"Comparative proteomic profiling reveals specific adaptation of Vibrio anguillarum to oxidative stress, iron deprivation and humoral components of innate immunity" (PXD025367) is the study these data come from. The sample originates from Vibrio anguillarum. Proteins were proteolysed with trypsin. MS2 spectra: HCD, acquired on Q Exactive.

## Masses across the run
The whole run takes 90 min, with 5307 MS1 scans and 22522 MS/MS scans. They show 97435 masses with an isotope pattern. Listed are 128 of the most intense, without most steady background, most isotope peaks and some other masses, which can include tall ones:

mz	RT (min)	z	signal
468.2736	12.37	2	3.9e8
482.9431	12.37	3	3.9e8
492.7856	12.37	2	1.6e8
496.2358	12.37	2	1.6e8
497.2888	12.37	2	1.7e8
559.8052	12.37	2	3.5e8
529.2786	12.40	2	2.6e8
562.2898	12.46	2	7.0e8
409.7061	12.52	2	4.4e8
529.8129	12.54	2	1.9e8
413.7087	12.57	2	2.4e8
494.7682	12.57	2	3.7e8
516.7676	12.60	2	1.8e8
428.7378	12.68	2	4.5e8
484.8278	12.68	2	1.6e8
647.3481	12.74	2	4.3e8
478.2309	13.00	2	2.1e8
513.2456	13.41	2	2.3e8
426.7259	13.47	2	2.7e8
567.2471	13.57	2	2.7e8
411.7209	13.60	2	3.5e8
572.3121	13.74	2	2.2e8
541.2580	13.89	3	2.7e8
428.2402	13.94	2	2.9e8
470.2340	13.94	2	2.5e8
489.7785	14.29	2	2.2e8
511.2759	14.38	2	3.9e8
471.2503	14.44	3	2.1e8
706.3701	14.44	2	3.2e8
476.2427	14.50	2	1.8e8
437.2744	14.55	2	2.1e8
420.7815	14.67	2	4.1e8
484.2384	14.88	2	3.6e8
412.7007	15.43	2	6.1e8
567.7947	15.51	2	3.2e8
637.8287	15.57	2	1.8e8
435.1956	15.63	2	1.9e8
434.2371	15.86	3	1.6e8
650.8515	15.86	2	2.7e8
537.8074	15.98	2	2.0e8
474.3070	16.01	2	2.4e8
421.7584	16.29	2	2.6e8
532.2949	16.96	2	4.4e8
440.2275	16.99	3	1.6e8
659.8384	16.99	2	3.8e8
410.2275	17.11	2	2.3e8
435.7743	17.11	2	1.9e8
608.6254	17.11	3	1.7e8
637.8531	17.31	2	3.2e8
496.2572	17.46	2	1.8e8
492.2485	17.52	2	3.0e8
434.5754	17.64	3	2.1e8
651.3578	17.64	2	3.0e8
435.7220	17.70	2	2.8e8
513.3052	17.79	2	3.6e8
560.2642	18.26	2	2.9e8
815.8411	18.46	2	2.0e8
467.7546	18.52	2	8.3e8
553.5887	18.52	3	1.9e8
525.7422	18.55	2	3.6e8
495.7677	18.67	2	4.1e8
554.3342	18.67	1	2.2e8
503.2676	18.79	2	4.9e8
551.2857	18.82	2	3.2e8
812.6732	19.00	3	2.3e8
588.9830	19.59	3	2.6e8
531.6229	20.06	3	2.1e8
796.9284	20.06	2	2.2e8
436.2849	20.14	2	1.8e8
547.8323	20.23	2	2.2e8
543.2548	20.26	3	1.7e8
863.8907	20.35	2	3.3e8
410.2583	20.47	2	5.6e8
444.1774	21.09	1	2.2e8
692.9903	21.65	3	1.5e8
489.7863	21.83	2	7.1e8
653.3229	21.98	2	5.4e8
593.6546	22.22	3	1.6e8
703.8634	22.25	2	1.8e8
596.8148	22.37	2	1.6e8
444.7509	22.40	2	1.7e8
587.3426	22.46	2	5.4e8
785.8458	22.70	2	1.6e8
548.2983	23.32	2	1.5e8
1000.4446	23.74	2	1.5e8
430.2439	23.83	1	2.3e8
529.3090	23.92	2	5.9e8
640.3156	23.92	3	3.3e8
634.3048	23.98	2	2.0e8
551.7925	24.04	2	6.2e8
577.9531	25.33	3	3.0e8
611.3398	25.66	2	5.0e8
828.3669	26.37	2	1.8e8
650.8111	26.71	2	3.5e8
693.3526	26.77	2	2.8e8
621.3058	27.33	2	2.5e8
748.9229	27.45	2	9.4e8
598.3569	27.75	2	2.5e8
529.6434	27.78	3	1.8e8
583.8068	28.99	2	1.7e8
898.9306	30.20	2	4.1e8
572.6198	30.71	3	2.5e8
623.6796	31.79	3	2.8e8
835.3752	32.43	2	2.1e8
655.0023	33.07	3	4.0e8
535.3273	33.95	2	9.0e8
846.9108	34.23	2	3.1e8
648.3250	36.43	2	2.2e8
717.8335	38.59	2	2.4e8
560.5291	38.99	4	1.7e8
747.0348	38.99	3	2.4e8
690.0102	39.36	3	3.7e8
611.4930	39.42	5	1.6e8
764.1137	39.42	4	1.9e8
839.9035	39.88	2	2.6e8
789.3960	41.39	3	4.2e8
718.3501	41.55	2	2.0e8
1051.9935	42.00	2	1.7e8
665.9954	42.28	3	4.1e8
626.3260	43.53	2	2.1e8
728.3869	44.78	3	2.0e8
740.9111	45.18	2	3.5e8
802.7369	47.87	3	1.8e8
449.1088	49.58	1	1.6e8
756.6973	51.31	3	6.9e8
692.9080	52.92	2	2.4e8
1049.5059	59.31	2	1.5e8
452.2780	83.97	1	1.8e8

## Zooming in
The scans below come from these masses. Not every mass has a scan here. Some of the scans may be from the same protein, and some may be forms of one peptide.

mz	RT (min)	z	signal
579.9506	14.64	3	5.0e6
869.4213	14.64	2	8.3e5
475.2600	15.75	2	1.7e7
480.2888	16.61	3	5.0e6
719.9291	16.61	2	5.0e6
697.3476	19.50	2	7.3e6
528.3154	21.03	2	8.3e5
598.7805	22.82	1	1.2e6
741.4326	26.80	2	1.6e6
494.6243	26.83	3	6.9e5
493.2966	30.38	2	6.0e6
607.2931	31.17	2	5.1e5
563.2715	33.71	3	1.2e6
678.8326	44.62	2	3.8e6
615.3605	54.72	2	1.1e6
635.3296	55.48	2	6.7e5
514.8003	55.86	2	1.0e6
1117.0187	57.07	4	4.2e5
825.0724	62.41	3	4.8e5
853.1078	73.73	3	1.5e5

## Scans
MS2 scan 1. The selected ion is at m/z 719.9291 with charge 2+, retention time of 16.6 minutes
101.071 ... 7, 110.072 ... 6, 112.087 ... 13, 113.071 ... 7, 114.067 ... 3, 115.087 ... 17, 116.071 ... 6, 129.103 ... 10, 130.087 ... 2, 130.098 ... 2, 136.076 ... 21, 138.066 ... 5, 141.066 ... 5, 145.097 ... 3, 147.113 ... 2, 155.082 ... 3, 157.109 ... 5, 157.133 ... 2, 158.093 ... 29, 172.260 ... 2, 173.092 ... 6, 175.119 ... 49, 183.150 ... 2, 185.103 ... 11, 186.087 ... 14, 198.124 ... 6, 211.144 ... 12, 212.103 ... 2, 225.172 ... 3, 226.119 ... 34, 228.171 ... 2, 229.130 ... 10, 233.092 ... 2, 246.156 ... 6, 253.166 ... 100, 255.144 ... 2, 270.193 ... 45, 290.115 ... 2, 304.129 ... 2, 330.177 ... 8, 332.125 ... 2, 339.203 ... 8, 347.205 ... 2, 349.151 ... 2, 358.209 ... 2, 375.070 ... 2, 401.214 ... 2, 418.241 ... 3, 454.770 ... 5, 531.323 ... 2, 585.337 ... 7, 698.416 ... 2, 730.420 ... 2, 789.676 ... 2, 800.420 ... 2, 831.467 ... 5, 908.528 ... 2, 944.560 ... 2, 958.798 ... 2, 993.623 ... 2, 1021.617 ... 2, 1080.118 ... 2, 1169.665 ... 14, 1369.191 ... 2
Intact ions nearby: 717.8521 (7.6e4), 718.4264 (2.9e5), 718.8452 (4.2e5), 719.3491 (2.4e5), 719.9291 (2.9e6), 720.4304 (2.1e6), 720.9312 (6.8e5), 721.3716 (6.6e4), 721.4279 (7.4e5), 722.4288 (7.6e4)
Candidate sequences:
#1 LRPQITQAIATAR, confident
What each peak is: 101.071 (imm. Q) | 112.087 (imm. R-NH3) | 145.097 (internal-AT-CO) | 155.082 (internal-AT-H2O) | 157.109 (y1-H2O) | 158.093 (y1-NH3) | 173.092 (internal-AT) | 175.119 (y1) | 198.124 (internal-PQ-CO) | 226.119 (internal-PQ) | 229.130 (y2-NH3) | 246.156 (y2) | 253.166 (b2-NH3) | 270.193 (b2) | 330.177 (y3-NH3) | 339.203 (internal-PQI) | 347.205 (y3) | 401.214 (y4-NH3) | 418.241 (y4) | 454.770 (b8++) | 531.323 (y5) | 585.337 (y11++) | 730.420 (y7) | 831.467 (y8) | 908.528 (b8) | 944.560 (y9) | 993.623 (a9) | 1021.617 (b9) | 1169.665 (y11)

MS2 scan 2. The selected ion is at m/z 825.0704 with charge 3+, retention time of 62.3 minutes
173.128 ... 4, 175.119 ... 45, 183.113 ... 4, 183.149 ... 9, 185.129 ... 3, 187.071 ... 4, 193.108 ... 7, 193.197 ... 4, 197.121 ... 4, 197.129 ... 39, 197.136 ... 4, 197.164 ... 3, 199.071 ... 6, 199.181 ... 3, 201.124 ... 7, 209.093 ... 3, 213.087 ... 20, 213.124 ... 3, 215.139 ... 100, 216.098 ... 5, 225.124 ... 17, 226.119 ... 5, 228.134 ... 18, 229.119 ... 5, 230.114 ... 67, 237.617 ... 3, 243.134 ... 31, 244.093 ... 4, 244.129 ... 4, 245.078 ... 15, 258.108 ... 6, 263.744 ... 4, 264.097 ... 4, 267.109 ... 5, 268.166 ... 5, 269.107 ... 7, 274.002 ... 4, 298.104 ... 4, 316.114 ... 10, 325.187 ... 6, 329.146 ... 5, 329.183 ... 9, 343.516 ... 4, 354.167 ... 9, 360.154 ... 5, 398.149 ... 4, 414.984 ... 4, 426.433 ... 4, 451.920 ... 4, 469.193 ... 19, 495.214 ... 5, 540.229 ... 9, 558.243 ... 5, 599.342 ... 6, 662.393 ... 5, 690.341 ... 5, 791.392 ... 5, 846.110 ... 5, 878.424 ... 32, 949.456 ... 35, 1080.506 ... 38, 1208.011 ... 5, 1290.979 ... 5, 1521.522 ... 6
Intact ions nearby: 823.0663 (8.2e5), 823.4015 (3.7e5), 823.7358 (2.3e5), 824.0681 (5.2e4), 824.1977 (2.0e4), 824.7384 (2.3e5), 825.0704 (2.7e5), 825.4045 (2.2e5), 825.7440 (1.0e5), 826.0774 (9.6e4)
Candidate sequences:
#1 EIEDAVKDILEHMASTLESGER selected as M+1, probable
What each peak is: 175.119 (y1) | 187.071 (internal-DA) | 201.124 (internal-DI-CO) | 215.139 (a2) | 216.098 (y4-NH3++) | 225.124 (b2-H2O) | 229.119 (internal-DI) | 243.134 (b2) | 244.129 (internal-KD) | 245.078 (internal-ED) | 267.109 (internal-EH) | 269.107 (internal-HM) | 298.104 (internal-EDA-H2O) | 316.114 (internal-EDA) | 354.167 (b3-H2O) | 398.149 (internal-EHM) | 469.193 (b4-H2O) | 540.229 (b5-H2O) | 558.243 (b5) | 690.341 (y6) | 791.392 (y7) | 878.424 (y8) | 949.456 (y9) | 1080.506 (y10)

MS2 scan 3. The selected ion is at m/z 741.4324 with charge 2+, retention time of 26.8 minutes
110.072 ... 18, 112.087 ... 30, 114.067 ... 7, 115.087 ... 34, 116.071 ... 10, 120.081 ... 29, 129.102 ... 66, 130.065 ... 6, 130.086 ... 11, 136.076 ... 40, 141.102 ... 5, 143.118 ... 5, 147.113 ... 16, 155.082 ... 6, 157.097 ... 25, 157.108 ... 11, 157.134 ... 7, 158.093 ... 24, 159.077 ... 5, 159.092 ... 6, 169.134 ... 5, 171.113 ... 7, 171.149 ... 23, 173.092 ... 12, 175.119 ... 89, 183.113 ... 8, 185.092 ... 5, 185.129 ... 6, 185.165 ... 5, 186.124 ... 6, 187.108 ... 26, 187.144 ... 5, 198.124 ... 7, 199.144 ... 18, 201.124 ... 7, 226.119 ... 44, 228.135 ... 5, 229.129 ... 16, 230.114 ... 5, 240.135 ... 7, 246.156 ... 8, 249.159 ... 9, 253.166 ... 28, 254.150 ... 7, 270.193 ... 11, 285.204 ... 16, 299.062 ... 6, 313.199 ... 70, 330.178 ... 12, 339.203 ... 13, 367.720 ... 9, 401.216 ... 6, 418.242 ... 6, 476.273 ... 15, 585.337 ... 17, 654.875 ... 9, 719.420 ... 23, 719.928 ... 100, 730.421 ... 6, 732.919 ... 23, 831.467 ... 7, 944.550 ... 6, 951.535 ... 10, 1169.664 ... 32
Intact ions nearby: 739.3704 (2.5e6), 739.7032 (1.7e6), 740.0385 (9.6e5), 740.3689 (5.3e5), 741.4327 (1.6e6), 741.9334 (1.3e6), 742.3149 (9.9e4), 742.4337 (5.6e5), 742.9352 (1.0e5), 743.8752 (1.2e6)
Relative to scan 1, the neutral mass is about 43.01 Da heavier. Shared peaks include scan 1's y1, y2, y4, y7, y8, y9, y11 and y11++. Moved by the same mass, divided by the ion's charge: that scan's b2 to 313.199, b8 to 951.535, b8++ to 476.273.
Candidate sequences:
#1 (carb)-LRPQITQAIATAR, probable
What each peak is: 112.087 (imm. R-NH3) | 129.102 (a1) | 155.082 (internal-AT-H2O) | 157.097 (b1) | 157.108 (y1-H2O) | 157.134 (internal-AI-CO) | 158.093 (y1-NH3) | 173.092 (internal-AT) | 175.119 (y1) | 185.129 (internal-AI) | 198.124 (internal-PQ-CO) | 226.119 (internal-PQ) | 229.129 (y2-NH3) | 230.114 (internal-TQ) | 246.156 (y2) | 285.204 (a2) | 313.199 (b2) | 330.178 (y3-NH3) | 339.203 (internal-PQI) | 367.720 (b6-H2O++) | 401.216 (y4-NH3) | 418.242 (y4) | 476.273 (b8++) | 585.337 (y11++) | 654.875 (y12-NH3++) | 730.421 (y7) | 732.919 (prec-NH3++) | 831.467 (y8) | 944.550 (y9) | 951.535 (b8) | 1169.664 (y11)

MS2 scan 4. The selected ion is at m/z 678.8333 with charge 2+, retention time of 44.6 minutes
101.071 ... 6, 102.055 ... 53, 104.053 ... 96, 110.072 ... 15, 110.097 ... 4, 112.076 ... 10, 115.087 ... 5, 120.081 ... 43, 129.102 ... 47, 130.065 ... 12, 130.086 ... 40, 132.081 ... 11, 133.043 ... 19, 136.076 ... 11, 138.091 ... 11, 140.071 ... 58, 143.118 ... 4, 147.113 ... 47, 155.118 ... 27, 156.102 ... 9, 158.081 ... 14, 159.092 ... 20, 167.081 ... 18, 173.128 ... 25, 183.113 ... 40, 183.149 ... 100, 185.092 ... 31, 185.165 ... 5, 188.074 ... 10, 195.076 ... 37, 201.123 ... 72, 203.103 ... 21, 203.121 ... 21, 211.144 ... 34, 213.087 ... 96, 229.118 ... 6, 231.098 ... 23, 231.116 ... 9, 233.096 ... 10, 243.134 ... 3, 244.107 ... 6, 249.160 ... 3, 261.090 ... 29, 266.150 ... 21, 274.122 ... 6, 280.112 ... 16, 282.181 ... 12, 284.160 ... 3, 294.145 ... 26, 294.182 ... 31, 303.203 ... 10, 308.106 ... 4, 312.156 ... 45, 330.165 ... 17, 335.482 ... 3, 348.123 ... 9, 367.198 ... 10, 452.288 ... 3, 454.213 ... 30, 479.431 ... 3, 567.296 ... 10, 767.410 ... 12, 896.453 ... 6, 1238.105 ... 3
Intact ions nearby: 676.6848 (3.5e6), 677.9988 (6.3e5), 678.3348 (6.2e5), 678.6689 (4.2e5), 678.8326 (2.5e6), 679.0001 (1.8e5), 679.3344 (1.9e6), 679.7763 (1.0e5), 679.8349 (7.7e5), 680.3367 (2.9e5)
Candidate sequences:
#1 ETVMESLLC(cam)FK, confident
What each peak is: 102.055 (a1) | 104.053 (imm. M) | 120.081 (imm. F) | 129.102 (y1-H2O) | 130.086 (y1-NH3) | 133.043 (imm. C(cam)) | 147.113 (y1) | 203.103 (a2) | 213.087 (b2-H2O) | 231.098 (b2) | 294.182 (y2) | 312.156 (b3-H2O) | 330.165 (b3) | 348.123 (internal-MES) | 454.213 (y3) | 567.296 (y4) | 767.410 (y6) | 896.453 (y7)

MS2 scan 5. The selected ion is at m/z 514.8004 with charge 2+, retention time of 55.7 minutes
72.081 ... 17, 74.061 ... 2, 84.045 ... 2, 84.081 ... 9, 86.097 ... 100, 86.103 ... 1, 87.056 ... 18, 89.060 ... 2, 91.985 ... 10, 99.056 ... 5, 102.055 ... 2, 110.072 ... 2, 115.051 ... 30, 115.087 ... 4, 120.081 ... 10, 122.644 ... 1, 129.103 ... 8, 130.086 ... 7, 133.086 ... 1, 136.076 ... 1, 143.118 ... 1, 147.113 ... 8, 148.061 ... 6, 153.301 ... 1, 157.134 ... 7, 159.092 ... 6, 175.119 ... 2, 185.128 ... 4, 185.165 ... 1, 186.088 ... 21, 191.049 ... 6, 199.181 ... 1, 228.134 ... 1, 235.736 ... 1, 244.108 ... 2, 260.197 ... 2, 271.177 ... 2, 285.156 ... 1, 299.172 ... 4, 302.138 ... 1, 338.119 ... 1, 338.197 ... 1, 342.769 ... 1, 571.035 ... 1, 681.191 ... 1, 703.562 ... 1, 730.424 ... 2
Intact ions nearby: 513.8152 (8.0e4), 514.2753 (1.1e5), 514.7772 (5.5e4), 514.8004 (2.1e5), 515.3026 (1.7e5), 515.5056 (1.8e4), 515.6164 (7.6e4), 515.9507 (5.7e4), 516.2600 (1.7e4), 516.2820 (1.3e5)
Candidate sequences:
#1 (carb)-AAILNGWLK, probable
What each peak is: 84.081 (imm. K-NH3) | 86.097 (imm. L/I) | 87.056 (a1) | 115.051 (b1) | 129.103 (y1-H2O) | 130.086 (y1-NH3) | 147.113 (y1) | 157.134 (internal-AI-CO) | 159.092 (imm. W) | 185.128 (internal-AI) | 186.088 (b2) | 228.134 (internal-LN) | 244.108 (internal-GW) | 260.197 (y2) | 271.177 (a3) | 285.156 (internal-LNG) | 299.172 (b3) | 730.424 (y6)

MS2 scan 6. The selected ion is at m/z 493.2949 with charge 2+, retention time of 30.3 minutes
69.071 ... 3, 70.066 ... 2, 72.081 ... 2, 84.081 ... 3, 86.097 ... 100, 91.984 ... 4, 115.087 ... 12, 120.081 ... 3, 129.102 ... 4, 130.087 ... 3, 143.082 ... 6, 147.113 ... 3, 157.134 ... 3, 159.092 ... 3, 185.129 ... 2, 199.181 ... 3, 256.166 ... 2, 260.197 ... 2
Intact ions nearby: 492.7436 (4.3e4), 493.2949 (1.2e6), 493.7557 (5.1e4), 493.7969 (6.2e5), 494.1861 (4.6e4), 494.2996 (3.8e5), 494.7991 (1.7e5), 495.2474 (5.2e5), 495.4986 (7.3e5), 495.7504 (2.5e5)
Against scan 5, this peptide measures about 43.01 Da lighter. Shared peaks include scan 5's y1 and y2. Shifted by that mass: that scan's b2 to 143.082, b3 to 256.166.
Candidate sequences:
#1 AAILNGWLK, confident
What each peak is: 84.081 (imm. K-NH3) | 86.097 (imm. L/I) | 115.087 (a2) | 129.102 (y1-H2O) | 130.087 (y1-NH3) | 143.082 (b2) | 147.113 (y1) | 157.134 (internal-AI-CO) | 159.092 (imm. W) | 185.129 (internal-AI) | 256.166 (b3) | 260.197 (y2)

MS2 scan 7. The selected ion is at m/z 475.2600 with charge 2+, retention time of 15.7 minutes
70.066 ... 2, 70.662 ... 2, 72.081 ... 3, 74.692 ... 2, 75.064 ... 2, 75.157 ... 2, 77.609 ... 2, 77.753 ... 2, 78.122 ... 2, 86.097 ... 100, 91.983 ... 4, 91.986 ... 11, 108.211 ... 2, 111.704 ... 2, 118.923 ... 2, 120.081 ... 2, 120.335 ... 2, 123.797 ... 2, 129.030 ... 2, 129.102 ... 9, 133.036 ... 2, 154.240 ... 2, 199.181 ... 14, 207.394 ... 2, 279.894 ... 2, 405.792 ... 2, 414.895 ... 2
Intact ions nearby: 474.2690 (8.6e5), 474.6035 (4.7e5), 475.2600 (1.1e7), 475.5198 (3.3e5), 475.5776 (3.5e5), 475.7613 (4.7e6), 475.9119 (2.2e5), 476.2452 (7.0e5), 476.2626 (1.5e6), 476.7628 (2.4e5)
Candidate sequences: unidentified

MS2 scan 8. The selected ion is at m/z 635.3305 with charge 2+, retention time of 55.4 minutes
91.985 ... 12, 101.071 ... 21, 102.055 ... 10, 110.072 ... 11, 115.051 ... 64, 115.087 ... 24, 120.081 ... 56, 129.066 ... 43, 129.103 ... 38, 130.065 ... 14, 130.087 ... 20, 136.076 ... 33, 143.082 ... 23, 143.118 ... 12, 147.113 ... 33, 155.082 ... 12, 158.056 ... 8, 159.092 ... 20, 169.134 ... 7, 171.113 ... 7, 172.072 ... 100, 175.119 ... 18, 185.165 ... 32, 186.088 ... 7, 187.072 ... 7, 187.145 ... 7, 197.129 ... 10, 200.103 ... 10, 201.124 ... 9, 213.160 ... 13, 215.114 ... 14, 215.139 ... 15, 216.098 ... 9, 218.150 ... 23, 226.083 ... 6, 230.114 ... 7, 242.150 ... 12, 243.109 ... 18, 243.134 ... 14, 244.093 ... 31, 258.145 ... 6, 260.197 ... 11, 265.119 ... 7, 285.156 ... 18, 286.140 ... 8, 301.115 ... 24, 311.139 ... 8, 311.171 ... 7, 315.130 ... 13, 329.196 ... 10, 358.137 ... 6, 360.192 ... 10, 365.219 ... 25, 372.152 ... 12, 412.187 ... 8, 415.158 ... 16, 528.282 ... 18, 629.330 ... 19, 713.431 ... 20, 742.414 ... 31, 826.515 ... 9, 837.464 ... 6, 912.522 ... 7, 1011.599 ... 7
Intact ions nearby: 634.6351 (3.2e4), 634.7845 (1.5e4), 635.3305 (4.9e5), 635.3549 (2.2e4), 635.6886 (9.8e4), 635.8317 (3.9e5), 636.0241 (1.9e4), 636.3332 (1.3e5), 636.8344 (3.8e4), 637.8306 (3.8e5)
Candidate sequences:
#1 (carb)-AGADGILTYFAK, probable
What each peak is: 101.071 (internal-GA-CO) | 115.051 (b1) | 120.081 (imm. F) | 129.066 (internal-GA) | 129.103 (y1-H2O) | 130.087 (y1-NH3) | 136.076 (imm. Y) | 143.118 (internal-GI-CO) | 147.113 (y1) | 171.113 (internal-GI) | 172.072 (b2) | 187.072 (internal-AD) | 187.145 (internal-LT-CO) | 197.129 (internal-LT-H2O) | 201.124 (y2-NH3) | 215.114 (a3) | 215.139 (internal-LT) | 218.150 (y2) | 243.109 (b3) | 244.093 (internal-GAD) | 265.119 (internal-TY) | 286.140 (internal-DGI) | 301.115 (internal-GADG) | 311.139 (internal-YF) | 358.137 (b4) | 365.219 (y3) | 412.187 (internal-TYF) | 415.158 (b5) | 528.282 (y4) | 629.330 (y5) | 742.414 (y6) | 912.522 (y8)

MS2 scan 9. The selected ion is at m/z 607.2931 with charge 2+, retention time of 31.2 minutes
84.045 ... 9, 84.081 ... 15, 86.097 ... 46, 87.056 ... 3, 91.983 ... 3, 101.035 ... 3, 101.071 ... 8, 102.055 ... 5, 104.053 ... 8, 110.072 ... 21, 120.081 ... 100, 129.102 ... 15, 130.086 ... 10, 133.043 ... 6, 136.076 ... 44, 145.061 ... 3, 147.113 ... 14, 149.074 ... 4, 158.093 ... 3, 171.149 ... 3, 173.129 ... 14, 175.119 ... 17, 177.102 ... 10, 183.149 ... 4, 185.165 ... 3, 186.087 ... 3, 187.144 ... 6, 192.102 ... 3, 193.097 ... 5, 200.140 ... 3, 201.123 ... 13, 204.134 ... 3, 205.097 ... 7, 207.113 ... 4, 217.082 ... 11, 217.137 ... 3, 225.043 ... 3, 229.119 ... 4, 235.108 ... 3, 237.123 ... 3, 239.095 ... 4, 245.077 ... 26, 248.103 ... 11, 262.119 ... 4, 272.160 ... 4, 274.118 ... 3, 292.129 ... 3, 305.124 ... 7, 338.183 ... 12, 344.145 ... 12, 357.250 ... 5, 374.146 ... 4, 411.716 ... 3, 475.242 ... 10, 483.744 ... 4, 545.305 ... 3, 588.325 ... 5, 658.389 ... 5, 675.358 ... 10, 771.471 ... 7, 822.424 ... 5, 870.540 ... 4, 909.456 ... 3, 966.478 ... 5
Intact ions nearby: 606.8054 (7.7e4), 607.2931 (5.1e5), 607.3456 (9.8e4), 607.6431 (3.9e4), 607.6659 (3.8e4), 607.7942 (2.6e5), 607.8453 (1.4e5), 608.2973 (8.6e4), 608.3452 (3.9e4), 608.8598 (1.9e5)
Candidate sequences:
#1 (carb)-GFGSFSLHYR, probable
What each peak is: 86.097 (imm. L/I) | 101.035 (b1) | 110.072 (imm. H) | 120.081 (imm. F) | 136.076 (imm. Y) | 145.061 (internal-GS) | 158.093 (y1-NH3) | 173.129 (internal-SL-CO) | 175.119 (y1) | 177.102 (internal-FG-CO) | 201.123 (internal-SL) | 205.097 (internal-FG) | 207.113 (internal-SF-CO) | 235.108 (internal-SF) | 248.103 (b2) | 274.118 (internal-FGS-H2O) | 292.129 (internal-FGS) | 305.124 (b3) | 338.183 (y2) | 374.146 (b4-H2O) | 411.716 (y6++) | 475.242 (y3) | 483.744 (y8++) | 588.325 (y4) | 675.358 (y5) | 822.424 (y6) | 909.456 (y7) | 966.478 (y8)

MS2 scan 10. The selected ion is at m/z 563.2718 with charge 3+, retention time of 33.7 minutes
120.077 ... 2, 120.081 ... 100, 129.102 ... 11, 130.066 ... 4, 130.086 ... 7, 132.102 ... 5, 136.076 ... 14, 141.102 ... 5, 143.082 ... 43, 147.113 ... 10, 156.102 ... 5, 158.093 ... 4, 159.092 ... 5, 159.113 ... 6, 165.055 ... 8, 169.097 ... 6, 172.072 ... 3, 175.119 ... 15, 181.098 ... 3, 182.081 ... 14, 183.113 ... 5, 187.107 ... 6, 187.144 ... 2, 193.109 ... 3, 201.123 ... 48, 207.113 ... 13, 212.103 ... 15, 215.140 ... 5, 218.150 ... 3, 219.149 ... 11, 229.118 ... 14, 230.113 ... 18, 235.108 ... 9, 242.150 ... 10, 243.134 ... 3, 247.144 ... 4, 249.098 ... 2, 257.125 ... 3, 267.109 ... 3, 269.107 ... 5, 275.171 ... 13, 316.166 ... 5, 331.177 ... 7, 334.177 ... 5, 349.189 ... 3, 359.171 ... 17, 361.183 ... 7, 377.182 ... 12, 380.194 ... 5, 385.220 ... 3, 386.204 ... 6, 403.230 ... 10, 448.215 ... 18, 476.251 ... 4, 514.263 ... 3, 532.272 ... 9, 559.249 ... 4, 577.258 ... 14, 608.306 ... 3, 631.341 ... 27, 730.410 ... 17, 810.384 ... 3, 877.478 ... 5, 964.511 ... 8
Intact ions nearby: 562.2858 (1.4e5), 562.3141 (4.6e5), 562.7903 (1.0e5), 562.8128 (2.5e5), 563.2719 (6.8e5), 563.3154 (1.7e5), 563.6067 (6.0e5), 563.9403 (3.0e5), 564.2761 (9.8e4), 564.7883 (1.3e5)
Candidate sequences:
#1 DILEHMASTLESGER, confident
What each peak is: 158.093 (y1-NH3) | 175.119 (y1) | 181.098 (y3++) | 201.123 (a2) | 229.118 (b2) | 361.183 (y3) | 380.194 (internal-LEH) | 448.215 (y4) | 559.249 (y5-H2O) | 577.258 (y5) | 608.306 (b5) | 810.384 (b7)

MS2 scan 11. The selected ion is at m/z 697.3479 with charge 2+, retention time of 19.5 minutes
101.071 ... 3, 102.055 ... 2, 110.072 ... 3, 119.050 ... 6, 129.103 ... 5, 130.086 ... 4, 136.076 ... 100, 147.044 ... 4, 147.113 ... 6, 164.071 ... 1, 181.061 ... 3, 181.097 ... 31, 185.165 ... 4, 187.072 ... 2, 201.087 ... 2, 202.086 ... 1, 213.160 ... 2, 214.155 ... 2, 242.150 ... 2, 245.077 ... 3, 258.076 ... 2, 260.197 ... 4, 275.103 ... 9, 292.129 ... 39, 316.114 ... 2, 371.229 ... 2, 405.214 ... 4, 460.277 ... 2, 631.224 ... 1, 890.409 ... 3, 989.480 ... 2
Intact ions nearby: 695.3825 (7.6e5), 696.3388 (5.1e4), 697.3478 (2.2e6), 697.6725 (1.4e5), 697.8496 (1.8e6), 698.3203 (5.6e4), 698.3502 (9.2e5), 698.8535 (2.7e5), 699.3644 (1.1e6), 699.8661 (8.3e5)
Candidate sequences:
#1 YQIVGEDEAEIK, confident
What each peak is: 101.071 (imm. Q) | 102.055 (imm. E) | 129.103 (y1-H2O) | 130.086 (y1-NH3) | 136.076 (imm. Y) | 147.113 (y1) | 185.165 (internal-IV-CO) | 187.072 (internal-GE) | 201.087 (internal-EA) | 213.160 (internal-IV) | 214.155 (internal-QI-CO) | 242.150 (internal-QI) | 245.077 (internal-ED) | 260.197 (y2) | 275.103 (b2-NH3) | 292.129 (b2) | 316.114 (internal-DEA) | 371.229 (y3-H2O) | 405.214 (b3) | 460.277 (y4) | 890.409 (y8) | 989.480 (y9)

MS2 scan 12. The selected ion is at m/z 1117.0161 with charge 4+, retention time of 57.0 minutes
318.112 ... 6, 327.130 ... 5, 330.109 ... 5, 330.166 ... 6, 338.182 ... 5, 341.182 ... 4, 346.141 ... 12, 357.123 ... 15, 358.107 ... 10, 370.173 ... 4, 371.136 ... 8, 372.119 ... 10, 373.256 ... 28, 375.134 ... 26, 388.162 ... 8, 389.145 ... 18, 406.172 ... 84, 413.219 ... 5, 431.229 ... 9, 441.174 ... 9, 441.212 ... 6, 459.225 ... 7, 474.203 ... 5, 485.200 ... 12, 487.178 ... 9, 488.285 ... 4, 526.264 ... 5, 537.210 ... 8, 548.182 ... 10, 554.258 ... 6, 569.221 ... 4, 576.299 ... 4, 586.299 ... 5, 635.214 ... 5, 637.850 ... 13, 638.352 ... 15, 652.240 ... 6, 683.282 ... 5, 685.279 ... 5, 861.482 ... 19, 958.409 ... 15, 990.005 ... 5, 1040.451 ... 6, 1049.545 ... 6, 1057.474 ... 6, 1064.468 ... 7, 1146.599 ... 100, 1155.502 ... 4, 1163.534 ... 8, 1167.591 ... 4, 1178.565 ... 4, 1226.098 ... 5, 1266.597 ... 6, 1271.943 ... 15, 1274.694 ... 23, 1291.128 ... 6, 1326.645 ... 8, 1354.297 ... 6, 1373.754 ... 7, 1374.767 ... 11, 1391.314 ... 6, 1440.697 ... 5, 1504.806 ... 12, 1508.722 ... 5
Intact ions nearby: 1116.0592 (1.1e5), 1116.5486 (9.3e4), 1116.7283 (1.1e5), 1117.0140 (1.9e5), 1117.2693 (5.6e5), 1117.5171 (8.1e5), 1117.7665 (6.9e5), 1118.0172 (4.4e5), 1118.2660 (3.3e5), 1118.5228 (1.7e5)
Candidate sequences:
#1 NYQMDPANSDEAIHEVAMDINEGADMVMVKPGMPYLDVVR, probable
What each peak is: 318.112 (internal-AMD) | 346.141 (internal-DMV) | 370.173 (internal-PANS) | 373.256 (y3) | 375.134 (internal-QMD) | 388.162 (b3-H2O) | 389.145 (b3-NH3) | 406.172 (b3) | 474.203 (internal-MDIN) | 485.200 (internal-PANSD) | 488.285 (y4) | 537.210 (b4) | 635.214 (b5-NH3) | 637.850 (y11++) | 638.352 (y11++ isotope) | 652.240 (b5) | 861.482 (y7) | 1049.545 (y9) | 1146.599 (y10) | 1167.591 (y21++) | 1271.943 (y35+++) | 1274.694 (y11) | 1373.754 (y12) | 1374.767 (y12 isotope) | 1504.806 (y13) | 1508.722 (y27++)

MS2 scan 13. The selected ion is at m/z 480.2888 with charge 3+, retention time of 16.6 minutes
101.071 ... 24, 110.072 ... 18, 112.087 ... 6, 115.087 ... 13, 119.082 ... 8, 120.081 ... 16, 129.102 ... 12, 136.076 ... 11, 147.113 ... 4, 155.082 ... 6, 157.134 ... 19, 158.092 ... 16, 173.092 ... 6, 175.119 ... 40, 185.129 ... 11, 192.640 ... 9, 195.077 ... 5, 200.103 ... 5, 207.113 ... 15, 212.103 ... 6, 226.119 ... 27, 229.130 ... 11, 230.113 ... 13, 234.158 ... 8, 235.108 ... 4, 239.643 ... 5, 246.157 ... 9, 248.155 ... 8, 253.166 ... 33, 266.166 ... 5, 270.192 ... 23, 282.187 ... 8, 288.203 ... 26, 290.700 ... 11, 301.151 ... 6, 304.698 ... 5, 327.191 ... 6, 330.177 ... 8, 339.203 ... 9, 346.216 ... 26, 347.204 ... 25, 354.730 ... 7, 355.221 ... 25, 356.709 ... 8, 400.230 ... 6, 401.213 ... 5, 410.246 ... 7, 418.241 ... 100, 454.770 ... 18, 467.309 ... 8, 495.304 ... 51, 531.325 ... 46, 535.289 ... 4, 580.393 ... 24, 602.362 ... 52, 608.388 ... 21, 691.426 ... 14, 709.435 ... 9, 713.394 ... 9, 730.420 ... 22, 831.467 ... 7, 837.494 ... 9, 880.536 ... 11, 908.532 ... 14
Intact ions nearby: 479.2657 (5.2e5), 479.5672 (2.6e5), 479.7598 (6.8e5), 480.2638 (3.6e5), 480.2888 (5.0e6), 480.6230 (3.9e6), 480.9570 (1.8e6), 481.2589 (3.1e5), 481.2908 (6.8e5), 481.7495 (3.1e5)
Same neutral mass as scan 1, at another charge and at about the same time. Shared peaks include scan 1's b8++, y1, y2, y3, y4, y5, y7 and y8.
Candidate sequences:
#1 LRPQITQAIATAR, confident
What each peak is: 101.071 (imm. Q) | 112.087 (imm. R-NH3) | 155.082 (internal-AT-H2O) | 157.134 (internal-AI-CO) | 158.092 (y1-NH3) | 173.092 (internal-AT) | 175.119 (y1) | 185.129 (internal-AI) | 200.103 (internal-QA) | 212.103 (internal-TQ-H2O) | 226.119 (internal-PQ) | 229.130 (y2-NH3) | 230.113 (internal-TQ) | 239.643 (b4-NH3++) | 246.157 (y2) | 248.155 (b4++) | 253.166 (b2-NH3) | 266.166 (y5++) | 270.192 (b2) | 301.151 (internal-TQA) | 304.698 (b5++) | 330.177 (y3-NH3) | 339.203 (internal-PQI) | 346.216 (b6-H2O++) | 347.204 (y3) | 355.221 (b6++) | 356.709 (y7-H2O++) | 400.230 (y4-H2O) | 401.213 (y4-NH3) | 410.246 (b7-H2O++) | 418.241 (y4) | 454.770 (b8++) | 467.309 (a4) | 495.304 (b4) | 531.325 (y5) | 580.393 (a5) | 602.362 (y6) | 608.388 (b5) | 691.426 (b6-H2O) | 709.435 (b6) | 713.394 (y7-NH3) | 730.420 (y7) | 831.467 (y8) | 837.494 (b7) | 880.536 (a8) | 908.532 (b8)

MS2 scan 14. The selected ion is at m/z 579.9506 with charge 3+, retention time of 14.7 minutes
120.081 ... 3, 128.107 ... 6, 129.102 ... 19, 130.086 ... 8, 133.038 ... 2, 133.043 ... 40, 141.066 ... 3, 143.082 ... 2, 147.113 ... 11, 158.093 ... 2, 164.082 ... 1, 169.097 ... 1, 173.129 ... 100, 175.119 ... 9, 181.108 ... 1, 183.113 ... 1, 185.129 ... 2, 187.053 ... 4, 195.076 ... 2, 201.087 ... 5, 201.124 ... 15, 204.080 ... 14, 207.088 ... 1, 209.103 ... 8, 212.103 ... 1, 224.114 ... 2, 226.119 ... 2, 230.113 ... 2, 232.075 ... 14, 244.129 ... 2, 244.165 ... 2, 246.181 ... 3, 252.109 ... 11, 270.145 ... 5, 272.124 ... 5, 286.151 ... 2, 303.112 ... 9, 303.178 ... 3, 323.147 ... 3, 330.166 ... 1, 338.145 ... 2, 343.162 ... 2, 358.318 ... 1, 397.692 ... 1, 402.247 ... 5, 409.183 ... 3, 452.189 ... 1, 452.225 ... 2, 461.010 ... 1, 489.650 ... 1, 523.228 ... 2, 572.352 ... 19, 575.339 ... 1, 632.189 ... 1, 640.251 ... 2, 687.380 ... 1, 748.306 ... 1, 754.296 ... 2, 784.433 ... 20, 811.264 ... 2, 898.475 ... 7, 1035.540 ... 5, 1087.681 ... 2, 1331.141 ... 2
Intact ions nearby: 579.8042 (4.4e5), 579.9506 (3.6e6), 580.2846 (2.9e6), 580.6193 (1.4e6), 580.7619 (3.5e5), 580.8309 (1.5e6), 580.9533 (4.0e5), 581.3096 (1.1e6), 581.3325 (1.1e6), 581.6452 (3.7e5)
Candidate sequences:
#1 SLC(cam)AAEAHNPDGLVQR, confident
What each peak is: 133.043 (imm. C(cam)) | 143.082 (internal-AA) | 158.093 (y1-NH3) | 173.129 (a2) | 175.119 (y1) | 181.108 (internal-AH-CO) | 183.113 (b2-H2O) | 201.087 (internal-AE) | 201.124 (b2) | 204.080 (internal-C(cam)A-CO) | 209.103 (internal-AH) | 212.103 (internal-NP) | 224.114 (internal-HN-CO) | 232.075 (internal-C(cam)A) | 252.109 (internal-HN) | 272.124 (internal-AAE) | 286.151 (y2-NH3) | 303.112 (internal-C(cam)AA) | 303.178 (y2) | 323.147 (internal-AHN) | 338.145 (internal-EAH) | 343.162 (internal-AAEA) | 402.247 (y3) | 409.183 (internal-AEAH) | 452.189 (internal-EAHN) | 572.352 (y5) | 687.380 (y6) | 784.433 (y7) | 898.475 (y8) | 1035.540 (y9)

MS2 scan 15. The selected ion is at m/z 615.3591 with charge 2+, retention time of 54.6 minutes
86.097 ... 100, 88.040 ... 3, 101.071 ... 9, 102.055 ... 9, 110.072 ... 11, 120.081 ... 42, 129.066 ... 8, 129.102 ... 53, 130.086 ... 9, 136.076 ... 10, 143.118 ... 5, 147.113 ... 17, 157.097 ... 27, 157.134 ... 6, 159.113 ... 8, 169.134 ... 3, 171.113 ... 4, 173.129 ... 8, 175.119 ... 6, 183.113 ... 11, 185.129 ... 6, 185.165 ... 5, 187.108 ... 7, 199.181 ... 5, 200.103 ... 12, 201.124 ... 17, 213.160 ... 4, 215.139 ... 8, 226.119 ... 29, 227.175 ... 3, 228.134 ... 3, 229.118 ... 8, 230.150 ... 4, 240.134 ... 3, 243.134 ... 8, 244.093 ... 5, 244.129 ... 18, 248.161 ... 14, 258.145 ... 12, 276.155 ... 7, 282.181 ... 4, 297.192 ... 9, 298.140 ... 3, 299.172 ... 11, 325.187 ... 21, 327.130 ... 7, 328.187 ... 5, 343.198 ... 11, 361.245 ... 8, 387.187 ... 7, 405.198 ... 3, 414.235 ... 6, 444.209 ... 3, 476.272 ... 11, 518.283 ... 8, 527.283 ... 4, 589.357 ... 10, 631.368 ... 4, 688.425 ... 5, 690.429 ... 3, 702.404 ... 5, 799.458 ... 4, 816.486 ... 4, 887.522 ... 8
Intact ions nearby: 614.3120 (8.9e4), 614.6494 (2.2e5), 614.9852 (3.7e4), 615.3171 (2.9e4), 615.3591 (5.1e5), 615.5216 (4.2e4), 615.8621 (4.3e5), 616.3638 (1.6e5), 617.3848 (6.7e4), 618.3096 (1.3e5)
Candidate sequences:
#1 (carb)-LSVAQVIDITK, probable
What each peak is: 86.097 (imm. L/I) | 88.040 (imm. D) | 101.071 (imm. Q) | 129.102 (a1) | 130.086 (y1-NH3) | 143.118 (internal-VA-CO) | 147.113 (y1) | 157.097 (b1) | 159.113 (internal-SV-CO) | 171.113 (internal-VA) | 185.165 (internal-VI-CO) | 187.108 (internal-SV) | 200.103 (internal-AQ) | 201.124 (internal-ID-CO) | 213.160 (internal-VI) | 215.139 (internal-IT) | 226.119 (b2-H2O) | 228.134 (internal-QV) | 229.118 (internal-ID) | 230.150 (y2-H2O) | 240.134 (internal-SVA-H2O) | 244.129 (b2) | 248.161 (y2) | 258.145 (internal-SVA) | 299.172 (internal-VAQ) | 325.187 (b3-H2O) | 328.187 (internal-VID) | 343.198 (b3) | 361.245 (y3) | 414.235 (b4) | 476.272 (y4) | 589.357 (y5) | 688.425 (y6) | 799.458 (y7-NH3) | 816.486 (y7) | 887.522 (y8)

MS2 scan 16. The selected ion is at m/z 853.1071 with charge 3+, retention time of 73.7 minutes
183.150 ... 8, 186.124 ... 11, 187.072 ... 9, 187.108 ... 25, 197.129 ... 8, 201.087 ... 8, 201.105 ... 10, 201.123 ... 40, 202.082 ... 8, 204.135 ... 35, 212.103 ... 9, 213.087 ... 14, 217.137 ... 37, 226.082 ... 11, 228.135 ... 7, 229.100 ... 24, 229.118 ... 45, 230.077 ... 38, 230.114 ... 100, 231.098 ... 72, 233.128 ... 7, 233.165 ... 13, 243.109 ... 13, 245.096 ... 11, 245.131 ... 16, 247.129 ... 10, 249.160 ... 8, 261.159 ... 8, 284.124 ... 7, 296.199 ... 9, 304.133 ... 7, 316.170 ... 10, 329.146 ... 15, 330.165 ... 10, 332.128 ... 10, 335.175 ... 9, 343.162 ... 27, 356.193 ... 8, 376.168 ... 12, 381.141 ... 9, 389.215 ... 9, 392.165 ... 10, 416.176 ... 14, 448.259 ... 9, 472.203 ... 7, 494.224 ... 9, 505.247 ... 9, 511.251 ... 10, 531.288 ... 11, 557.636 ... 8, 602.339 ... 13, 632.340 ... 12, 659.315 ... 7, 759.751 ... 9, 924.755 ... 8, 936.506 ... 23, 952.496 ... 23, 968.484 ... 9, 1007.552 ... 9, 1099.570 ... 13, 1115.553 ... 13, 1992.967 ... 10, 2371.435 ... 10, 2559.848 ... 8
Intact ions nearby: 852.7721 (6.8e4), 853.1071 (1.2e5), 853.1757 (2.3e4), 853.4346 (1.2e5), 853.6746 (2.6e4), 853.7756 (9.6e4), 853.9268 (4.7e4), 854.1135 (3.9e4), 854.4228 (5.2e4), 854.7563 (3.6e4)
Candidate sequences:
#1 LMAENQLSVNDLIYPM(ox)FILMGK selected as M+1, probable
What each peak is: 186.124 (y2-H2O) | 187.108 (y2-NH3) | 204.135 (y2) | 217.137 (a2) | 245.131 (b2) | 316.170 (b3) | 335.175 (y3) | 448.259 (y4) | 952.496 (y8) | 968.484 (b9-H2O) | 1115.553 (y9)

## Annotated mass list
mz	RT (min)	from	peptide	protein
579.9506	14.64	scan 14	SLC(cam)AAEAHNPDGLVQR	hemB
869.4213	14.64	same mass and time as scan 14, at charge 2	SLC(cam)AAEAHNPDGLVQR	hemB
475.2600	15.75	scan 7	not assigned	-
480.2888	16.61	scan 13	LRPQITQAIATAR	greA
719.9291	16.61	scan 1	LRPQITQAIATAR	greA
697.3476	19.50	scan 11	YQIVGEDEAEIK	greA
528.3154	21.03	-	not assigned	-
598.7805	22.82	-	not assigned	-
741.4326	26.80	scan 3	(carb)-LRPQITQAIATAR	greA
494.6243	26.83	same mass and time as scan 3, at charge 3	(carb)-LRPQITQAIATAR	greA
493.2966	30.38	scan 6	AAILNGWLK	hemB
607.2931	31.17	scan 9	(carb)-GFGSFSLHYR	ihfB
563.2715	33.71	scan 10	DILEHMASTLESGER	ihfB
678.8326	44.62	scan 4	ETVMESLLC(cam)FK	hemB
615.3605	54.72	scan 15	(carb)-LSVAQVIDITK	greA
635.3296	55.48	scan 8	(carb)-AGADGILTYFAK	hemB
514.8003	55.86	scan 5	(carb)-AAILNGWLK	hemB
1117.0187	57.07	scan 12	NYQMDPANSDEAIHEVAMDINEGADMVMVKPGMPYLDVVR	hemB
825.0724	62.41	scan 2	EIEDAVKDILEHMASTLESGER selected as M+1	ihfB
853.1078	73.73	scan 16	LMAENQLSVNDLIYPM(ox)FILMGK selected as M+1	hemB

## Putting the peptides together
- Scans 1, 3, 11, 13 and 15: 3 peptides of Transcription elongation factor GreA (greA, A0ABR9Z6X1). These scans cover residues 24-36, 68-78 and 104-115 of its 157 residues.
- Scans 2, 9 and 10: 3 peptides of Integration host factor subunit beta (ihfB, A0A191W309). These scans cover residues 21-42 and 47-56 of its 94 residues.
- Scans 4, 5, 6, 8, 12, 14 and 16: 6 peptides of Delta-aminolevulinic acid dehydratase (hemB, A0A289GFR6). These scans cover residues 26-47, 94-109, 230-269, 293-301, 304-314 and 316-327 of its 348 residues.